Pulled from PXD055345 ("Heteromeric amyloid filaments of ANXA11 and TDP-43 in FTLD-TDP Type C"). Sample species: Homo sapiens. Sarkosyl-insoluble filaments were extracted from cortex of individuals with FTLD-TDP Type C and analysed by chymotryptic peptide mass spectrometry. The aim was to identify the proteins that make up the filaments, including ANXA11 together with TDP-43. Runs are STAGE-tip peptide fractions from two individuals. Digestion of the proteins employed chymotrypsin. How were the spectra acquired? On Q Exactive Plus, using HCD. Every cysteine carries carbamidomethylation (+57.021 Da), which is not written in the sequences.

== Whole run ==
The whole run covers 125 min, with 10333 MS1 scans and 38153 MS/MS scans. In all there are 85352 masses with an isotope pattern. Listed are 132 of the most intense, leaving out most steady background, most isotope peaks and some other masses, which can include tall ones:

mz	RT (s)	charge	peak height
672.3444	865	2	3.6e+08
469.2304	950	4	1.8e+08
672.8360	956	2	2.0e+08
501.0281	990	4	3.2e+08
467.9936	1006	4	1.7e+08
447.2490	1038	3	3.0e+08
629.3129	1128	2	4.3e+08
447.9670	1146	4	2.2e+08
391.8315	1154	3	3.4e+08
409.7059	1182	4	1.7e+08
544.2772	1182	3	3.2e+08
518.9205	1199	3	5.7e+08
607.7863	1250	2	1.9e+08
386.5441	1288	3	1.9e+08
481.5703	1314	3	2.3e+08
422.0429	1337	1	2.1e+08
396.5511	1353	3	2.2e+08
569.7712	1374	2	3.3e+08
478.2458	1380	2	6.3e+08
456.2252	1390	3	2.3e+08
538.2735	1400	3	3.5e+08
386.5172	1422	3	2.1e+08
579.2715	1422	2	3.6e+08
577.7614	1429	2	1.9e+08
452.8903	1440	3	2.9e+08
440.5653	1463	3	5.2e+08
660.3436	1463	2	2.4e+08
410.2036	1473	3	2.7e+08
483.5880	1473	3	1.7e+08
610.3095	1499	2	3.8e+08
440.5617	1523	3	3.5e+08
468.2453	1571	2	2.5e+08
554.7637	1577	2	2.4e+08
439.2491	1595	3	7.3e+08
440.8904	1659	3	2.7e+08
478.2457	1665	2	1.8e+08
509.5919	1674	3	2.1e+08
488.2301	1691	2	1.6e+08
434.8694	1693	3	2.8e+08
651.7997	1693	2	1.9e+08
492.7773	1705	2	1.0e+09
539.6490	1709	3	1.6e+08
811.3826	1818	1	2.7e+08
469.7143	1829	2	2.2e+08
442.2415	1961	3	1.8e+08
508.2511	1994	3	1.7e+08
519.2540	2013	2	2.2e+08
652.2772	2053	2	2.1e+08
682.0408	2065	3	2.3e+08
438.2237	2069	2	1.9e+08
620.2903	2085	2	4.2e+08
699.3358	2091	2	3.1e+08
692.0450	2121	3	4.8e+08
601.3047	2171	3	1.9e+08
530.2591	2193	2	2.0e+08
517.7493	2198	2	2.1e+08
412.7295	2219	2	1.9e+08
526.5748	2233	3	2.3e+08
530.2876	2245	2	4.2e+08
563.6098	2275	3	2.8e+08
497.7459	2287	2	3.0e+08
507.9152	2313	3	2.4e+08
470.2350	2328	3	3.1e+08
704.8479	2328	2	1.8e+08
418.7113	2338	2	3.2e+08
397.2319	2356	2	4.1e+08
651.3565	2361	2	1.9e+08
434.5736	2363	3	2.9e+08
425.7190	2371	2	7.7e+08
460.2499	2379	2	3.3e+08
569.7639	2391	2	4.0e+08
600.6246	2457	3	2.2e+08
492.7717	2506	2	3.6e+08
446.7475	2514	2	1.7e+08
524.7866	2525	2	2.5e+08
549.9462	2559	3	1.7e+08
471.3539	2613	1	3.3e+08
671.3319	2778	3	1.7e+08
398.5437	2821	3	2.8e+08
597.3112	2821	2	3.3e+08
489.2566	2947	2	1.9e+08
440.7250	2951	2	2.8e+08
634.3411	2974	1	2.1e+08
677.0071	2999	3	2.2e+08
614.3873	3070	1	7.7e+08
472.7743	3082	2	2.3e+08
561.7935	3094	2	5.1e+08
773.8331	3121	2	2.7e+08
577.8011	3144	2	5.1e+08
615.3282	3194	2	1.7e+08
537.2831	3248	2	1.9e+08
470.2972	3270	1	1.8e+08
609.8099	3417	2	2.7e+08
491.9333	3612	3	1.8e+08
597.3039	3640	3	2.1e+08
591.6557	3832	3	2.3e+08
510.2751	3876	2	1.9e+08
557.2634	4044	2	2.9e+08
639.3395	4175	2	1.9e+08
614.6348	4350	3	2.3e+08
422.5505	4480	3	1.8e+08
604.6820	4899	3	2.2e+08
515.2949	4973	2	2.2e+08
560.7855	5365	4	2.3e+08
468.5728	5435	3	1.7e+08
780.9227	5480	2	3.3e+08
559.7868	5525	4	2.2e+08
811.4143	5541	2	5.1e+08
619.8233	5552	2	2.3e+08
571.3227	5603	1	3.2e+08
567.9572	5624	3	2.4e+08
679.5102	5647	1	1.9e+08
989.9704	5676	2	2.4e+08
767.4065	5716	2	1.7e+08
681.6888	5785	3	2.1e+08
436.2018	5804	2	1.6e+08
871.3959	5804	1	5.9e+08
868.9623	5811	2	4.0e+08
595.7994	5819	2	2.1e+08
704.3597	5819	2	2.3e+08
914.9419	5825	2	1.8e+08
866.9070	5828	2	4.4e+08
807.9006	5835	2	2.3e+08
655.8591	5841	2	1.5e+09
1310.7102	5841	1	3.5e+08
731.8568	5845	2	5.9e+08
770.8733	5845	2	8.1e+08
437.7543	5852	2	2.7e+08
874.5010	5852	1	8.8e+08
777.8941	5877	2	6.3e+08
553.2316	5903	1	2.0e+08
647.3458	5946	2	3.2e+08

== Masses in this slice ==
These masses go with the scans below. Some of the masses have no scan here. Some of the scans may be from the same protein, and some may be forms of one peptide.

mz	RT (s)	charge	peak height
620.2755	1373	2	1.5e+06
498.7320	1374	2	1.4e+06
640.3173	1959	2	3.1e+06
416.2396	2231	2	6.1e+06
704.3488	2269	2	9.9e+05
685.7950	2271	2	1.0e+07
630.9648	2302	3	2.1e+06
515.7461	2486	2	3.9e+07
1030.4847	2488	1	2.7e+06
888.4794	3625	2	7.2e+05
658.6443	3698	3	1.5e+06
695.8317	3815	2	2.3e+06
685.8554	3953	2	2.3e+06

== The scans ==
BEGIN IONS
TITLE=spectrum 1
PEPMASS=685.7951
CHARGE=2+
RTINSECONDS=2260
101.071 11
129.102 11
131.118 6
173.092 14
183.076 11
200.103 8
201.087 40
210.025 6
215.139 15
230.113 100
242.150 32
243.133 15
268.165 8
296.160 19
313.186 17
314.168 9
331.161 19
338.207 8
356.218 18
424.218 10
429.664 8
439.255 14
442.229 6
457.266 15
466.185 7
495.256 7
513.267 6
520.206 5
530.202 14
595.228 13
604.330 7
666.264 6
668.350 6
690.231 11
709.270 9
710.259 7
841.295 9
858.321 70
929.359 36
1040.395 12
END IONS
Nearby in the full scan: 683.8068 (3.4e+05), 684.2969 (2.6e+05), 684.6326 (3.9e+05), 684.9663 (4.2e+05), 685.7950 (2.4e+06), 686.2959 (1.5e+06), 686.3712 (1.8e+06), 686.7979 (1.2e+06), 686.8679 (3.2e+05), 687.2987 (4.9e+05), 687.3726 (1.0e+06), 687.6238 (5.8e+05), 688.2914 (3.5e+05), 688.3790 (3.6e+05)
Fragment matches: y4 (530.202), y5 +C (690.231), y7 +PA (858.321), y7++ (429.664), y8 +A (929.359), b2 +EA (201.087), b3 +L (314.168), b4 +Q (442.229), b5 +A (513.267), y7-NH3 (841.295), y9-NH3 (1040.395), y9-H2O++ (520.206), b2-H2O (183.076), b3-H2O (296.160), b4-H2O (424.218), b5-H2O (495.256), a2 (173.092), int. QA (200.103), int. LQ (242.150), int. ALQ (313.186), int. PACH (466.185), int. PACHE (595.228), int. PACHEN (709.270), imm(Q) (101.071)
Suggested sequence: EALQAPACHENM
Certainty: firm, 99%

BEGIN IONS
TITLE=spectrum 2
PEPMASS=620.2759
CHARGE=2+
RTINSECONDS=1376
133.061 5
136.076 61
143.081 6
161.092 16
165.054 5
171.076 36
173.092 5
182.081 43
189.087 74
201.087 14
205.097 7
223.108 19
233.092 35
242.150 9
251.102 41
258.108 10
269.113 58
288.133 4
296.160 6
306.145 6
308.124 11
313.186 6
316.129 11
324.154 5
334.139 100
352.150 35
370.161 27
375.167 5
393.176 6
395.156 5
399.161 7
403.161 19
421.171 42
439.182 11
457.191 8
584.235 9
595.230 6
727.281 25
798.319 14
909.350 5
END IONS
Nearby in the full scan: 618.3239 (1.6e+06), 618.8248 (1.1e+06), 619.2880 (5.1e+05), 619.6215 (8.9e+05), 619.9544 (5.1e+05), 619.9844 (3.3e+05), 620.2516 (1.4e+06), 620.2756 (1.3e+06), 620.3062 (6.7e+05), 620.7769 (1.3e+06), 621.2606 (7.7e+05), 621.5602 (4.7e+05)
Against scan 1, the neutral mass is about 131.04 Da lighter. Shared peaks include scan 1's b2. Moved by the same mass: that scan's y4 to 399.161 (y3 here), y7 to 727.281 (y6 here), y8 to 798.319 (y7 here).
Fragment matches: y1 +N (133.061), y3 +HE (399.161), y6 +PAC (727.281), y7 +A (798.319), b2 +EA (201.087), y8-NH3 (909.350), b3-H2O (296.160), a2 (173.092)
Suggested sequence: EALQAPACHEN
Certainty: good, 90%

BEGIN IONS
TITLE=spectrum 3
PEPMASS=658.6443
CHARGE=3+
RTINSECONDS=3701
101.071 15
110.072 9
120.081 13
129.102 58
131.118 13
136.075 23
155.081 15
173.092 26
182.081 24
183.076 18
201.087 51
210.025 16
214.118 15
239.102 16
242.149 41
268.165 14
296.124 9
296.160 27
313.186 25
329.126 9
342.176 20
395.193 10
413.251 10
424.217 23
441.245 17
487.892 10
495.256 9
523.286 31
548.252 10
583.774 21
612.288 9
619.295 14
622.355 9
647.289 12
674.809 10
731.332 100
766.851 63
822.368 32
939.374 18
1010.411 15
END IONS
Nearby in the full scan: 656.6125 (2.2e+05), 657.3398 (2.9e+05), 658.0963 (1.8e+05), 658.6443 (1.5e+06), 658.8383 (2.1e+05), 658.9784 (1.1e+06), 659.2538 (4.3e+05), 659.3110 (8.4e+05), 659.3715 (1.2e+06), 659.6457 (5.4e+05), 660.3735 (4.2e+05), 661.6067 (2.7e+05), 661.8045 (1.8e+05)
Fragment matches: y1 +Y (182.081), y2 +G (239.102), y3 +G (296.124), y4 +V (395.193), y5 +K (523.286), y6 +V (622.355), y11++ (647.289), y13++ +PA (731.332), y14++ +A (766.851), b2 +EA (201.087), y15-NH3++ (822.368), b2-H2O (183.076), b3-H2O (296.160), b4-H2O (424.217), b5-H2O (495.256), a2 (173.092), int. VGG (214.118), int. LQ (242.149), int. ALQ (313.186), int. PAC (329.126), imm(Q) (101.071), imm(H) (110.072), imm(Y) (136.075)
Suggested sequence: EALQAPACHENMVKVGGY
Certainty: firm, 99%

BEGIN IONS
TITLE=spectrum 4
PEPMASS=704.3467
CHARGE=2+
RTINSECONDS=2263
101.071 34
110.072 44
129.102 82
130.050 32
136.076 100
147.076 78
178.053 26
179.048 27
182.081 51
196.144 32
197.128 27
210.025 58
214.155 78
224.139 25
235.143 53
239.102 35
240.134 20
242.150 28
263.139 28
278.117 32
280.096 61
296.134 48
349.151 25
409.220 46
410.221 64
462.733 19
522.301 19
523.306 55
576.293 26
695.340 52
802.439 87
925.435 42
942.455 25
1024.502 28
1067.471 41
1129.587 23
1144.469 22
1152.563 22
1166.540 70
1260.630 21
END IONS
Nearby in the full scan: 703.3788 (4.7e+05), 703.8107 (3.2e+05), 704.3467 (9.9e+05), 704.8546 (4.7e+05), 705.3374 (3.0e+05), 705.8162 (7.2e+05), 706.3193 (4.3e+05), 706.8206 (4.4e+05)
Fragment matches: y1 +Y (182.081), y2 +G (239.102), y9 (1067.471), y10 +V (1166.540), b2 +QI (242.150), b8 (942.455), y3-H2O (349.151), b2-H2O (224.139), b8-NH3 (925.435), b8-H2O++ (462.733), b9-NH3 (1024.502), b10-NH3 (1152.563), b10-H2O++ (576.293), a1 (101.071), a2 (214.155), p-H2O++ (695.340), imm(Y) (136.076)
Suggested sequence: QIVTNRDDVQGY
Certainty: good, 90%

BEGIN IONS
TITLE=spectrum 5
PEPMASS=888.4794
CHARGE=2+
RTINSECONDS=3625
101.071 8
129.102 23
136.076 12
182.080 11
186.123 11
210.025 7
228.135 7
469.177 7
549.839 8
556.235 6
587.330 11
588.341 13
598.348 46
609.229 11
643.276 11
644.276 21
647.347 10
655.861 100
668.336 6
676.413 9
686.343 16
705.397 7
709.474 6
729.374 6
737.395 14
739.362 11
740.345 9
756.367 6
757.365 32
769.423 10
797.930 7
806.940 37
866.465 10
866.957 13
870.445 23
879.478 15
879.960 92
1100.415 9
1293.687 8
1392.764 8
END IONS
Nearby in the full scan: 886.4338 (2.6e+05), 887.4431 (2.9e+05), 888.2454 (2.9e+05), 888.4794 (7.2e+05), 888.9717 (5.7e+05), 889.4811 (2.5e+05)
Fragment matches: y1 +Y (182.080), b6 (709.474), b10++ (598.348), b11++ +D (655.861), b12++ +V (705.397), b13++ +Q (769.423), b14++ +G (797.930), b11-NH3 (1293.687), b11-NH3++ (647.347), b12-NH3 (1392.764), p-H2O++ (879.478), p-NH3++ (879.960), int. VQ (228.135), imm(Q) (101.071), imm(Y) (136.076)
Suggested sequence: RVLQIVTNRDDVQGY
Certainty: good, 90%

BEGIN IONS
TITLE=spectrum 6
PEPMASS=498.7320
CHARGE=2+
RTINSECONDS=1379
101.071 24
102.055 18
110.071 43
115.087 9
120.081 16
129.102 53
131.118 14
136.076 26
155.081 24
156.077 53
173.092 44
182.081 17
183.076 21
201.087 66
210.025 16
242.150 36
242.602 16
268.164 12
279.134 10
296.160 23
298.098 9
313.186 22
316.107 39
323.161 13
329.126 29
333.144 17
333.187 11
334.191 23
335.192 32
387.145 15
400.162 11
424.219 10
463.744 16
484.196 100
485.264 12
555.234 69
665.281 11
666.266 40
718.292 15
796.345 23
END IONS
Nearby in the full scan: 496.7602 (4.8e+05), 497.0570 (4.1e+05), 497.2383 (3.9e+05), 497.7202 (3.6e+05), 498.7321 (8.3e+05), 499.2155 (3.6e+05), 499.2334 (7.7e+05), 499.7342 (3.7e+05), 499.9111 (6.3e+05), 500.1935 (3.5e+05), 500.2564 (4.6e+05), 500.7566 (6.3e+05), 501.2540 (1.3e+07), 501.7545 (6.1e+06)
Against scan 2, this peptide measures about 243.09 Da lighter. The two peak together, so the shorter may have broken off the longer in the ion source. Recurring here: that scan's b2. Moved by the same mass: scan 2's y3 to 156.077 (y1 here), y6 to 484.196 (y4 here), y7 to 555.234 (y5 here).
Fragment matches: y1 +H (156.077), y2 +C (316.107), y3 +A (387.145), y4 +P (484.196), y4++ (242.602), y5 +A (555.234), b2 +EA (201.087), y2-H2O (298.098), y6-NH3 (666.266), b2-H2O (183.076), b3-H2O (296.160), b4-H2O (424.219), a1 (102.055), a2 (173.092), int. LQ (242.150), int. ALQ (313.186), int. PAC (329.126), int. APAC (400.162), imm(Q) (101.071), imm(H) (110.071)
Suggested sequence: EALQAPACH
Certainty: firm, 99%

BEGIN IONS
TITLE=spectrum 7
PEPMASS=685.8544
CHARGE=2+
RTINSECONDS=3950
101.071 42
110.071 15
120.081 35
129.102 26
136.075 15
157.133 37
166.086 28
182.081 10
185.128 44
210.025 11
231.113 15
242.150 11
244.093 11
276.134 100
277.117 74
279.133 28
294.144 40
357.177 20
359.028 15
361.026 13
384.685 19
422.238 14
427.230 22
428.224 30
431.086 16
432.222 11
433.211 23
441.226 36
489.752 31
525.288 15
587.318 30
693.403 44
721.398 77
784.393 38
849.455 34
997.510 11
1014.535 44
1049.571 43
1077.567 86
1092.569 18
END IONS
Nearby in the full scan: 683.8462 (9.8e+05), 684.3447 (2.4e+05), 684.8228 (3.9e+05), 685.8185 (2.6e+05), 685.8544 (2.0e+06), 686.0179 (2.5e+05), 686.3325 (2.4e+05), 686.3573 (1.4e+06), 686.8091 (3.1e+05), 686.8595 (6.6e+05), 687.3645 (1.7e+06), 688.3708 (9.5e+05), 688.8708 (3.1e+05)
Fragment matches: y1 +F (166.086), y2 +Q (294.144), y5 +PPV (587.318), y9 (1014.535), b2 +IA (185.128), b3 +G (242.150), b4 +D (357.177), b8 (784.393), b9++ +P (441.226), b10++ +P (489.752), b11 +V (1077.567), y2-H2O (276.134), y2-NH3 (277.117), y9-NH3 (997.510), b9-H2O++ (432.222), a2 (157.133), a11 (1049.571), int. AGD (244.093), int. PPVQ (422.238), int. PRSS (428.224), imm(Q) (101.071), imm(F) (120.081)
Suggested sequence: IAGDPRSSPPVQF
Certainty: firm, 99%

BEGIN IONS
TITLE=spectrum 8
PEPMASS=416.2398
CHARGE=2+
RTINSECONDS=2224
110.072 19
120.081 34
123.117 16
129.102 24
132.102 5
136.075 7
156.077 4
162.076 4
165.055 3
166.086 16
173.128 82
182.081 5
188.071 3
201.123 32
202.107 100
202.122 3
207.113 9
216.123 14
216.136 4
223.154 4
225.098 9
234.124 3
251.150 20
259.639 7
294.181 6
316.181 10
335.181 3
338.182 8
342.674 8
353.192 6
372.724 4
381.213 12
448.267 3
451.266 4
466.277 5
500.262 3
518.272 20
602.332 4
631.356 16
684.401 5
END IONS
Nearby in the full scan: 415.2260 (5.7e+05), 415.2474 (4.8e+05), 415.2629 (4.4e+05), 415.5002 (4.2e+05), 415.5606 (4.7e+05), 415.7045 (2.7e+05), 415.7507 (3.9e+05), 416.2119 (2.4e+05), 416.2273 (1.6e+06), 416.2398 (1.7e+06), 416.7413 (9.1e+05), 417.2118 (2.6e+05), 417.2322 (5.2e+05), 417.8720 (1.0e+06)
Fragment matches: y1 +F (166.086), y2 +K (294.181), y3 +S (381.213), y4 +H (518.272), y4++ (259.639), y5 +L (631.356), y5++ (316.181), y6++ +L (372.724), b2 +SL (201.123), b4 +LH (451.266), y4-H2O (500.262), a2 (173.128), int. LH-CO (223.154), int. HS (225.098), int. LH (251.150), int. HSK-H2O (335.181), int. LHS (338.182), int. HSK (353.192), int. LHSK (466.277), imm(H) (110.072), imm(F) (120.081)
Suggested sequence: SLLHSKF
Certainty: firm, 99%

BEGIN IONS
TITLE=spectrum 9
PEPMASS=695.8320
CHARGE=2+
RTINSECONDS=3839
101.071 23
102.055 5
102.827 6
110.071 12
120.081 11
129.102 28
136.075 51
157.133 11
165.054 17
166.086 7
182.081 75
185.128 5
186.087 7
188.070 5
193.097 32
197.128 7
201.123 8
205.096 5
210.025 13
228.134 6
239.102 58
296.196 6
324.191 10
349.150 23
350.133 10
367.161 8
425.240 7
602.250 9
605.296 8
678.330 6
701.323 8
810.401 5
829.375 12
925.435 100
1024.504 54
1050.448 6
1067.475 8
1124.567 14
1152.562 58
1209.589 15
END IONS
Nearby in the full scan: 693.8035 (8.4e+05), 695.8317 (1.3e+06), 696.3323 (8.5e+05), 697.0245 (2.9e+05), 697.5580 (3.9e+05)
Compared with scan 4, the neutral mass is about 17.03 Da lighter. Recurring here: scan 4's y1, y2 and y9. Shifted by that mass: that scan's b8 to 925.435.
Fragment matches: y1 +Y (182.081), y2 +G (239.102), y3 +Q (367.161), y9 (1067.475), b3 +[-17.0265]-QIV (324.191), b4 +T (425.240), b7 +NRD (810.401), b8 +D (925.435), b9 +V (1024.504), b10 +Q (1152.562), b11 +G (1209.589), b11++ (605.296), y3-H2O (349.150), y3-NH3 (350.133), y9-NH3 (1050.448), a2 (197.128), a3 (296.196), a10 (1124.567), int. QG (186.087), int. VT (201.123), int. VQ (228.134), imm(Q) (101.071), imm(Y) (136.075)
Suggested sequence: [-17.0265]-QIVTNRDDVQGY
Certainty: firm, 99%

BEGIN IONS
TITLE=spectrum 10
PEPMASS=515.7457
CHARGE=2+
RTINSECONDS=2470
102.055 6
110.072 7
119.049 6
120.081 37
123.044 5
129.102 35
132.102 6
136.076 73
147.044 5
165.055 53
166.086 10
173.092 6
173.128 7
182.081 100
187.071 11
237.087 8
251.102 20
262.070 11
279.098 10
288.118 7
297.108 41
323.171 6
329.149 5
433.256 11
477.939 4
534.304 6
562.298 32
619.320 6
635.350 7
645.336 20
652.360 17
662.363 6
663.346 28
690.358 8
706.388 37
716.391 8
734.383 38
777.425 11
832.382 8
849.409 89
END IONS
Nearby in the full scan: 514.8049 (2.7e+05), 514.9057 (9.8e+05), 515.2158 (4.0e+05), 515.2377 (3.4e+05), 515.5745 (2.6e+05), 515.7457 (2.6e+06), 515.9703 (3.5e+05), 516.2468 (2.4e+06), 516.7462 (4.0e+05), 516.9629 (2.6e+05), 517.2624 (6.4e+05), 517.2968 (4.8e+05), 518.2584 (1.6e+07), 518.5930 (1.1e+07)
Fragment matches: y1 +Y (182.081), y2 +D (297.108), b3 +RYL (433.256), b4 +E (562.298), b5 +T (663.346), b6 +A (734.383), b7 +D (849.409), y2-H2O (279.098), b5-H2O (645.336), b5-H2O++ (323.171), b7-NH3 (832.382), a4 (534.304), a5 (635.350), a6 (706.388), int. TA (173.092), int. AD (187.071), int. TAD (288.118), imm(E) (102.055), imm(Y) (136.076)
Suggested sequence: RYLETADY
Certainty: firm, 99%

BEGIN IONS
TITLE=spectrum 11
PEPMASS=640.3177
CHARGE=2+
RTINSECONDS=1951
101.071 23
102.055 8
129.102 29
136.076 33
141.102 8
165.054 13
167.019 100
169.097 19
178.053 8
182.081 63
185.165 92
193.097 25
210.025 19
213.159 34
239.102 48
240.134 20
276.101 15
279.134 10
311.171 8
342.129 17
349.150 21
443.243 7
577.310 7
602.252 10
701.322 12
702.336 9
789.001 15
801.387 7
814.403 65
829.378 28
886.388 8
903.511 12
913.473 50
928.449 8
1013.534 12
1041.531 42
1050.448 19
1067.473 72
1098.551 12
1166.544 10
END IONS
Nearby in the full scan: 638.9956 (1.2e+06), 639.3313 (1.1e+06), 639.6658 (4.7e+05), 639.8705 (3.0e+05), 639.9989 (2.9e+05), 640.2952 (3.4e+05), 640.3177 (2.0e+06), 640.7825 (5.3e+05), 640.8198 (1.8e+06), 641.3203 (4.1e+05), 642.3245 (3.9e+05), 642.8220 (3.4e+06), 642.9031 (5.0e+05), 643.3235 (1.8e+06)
Relative to scan 4, the neutral mass is about 128.06 Da lighter. Shared peaks include that scan's y1, y2, y9 and y10. Shifted by that mass: that scan's b8 to 814.403 (b7 here).
Fragment matches: y1 +Y (182.081), y2 +G (239.102), y9 (1067.473), y10 +V (1166.544), b2 +IV (213.159), b7 (814.403), b8 +V (913.473), b9 +Q (1041.531), b10 +G (1098.551), y3-H2O (349.150), y9-NH3 (1050.448), a2 (185.165), a9 (1013.534), imm(Q) (101.071), imm(Y) (136.076)
Suggested sequence: IVTNRDDVQGY
Certainty: firm, 99%

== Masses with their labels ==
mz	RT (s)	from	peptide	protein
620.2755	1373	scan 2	EALQAPACHEN	AP2A1 (or a close relative)
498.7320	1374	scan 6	EALQAPACH	AP2A1 (or a close relative)
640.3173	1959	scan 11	IVTNRDDVQGY	AP2A1
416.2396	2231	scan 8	SLLHSKF	AP2A1
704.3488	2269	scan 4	QIVTNRDDVQGY	AP2A1
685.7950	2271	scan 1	EALQAPACHENM	AP2A1
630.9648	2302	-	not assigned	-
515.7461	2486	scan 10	RYLETADY	AP2A1
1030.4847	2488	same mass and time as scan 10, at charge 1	RYLETADY	AP2A1
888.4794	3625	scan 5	RVLQIVTNRDDVQGY	AP2A1
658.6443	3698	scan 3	EALQAPACHENMVKVGGY	AP2A1
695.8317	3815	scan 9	[-17.0265]-QIVTNRDDVQGY	AP2A1
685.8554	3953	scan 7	IAGDPRSSPPVQF	AP2A1

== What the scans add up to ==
- Scans 1, 2, 3, 4, 5, 6, 7, 8, 9, 10 and 11: 10 peptides of AP-2 complex subunit alpha-1 (AP2A1, O95782). These scans cover residues 411-418, 464-478, 485-502 and 511-530 of its 977 residues. 2 of the peptides could also come from a close relative.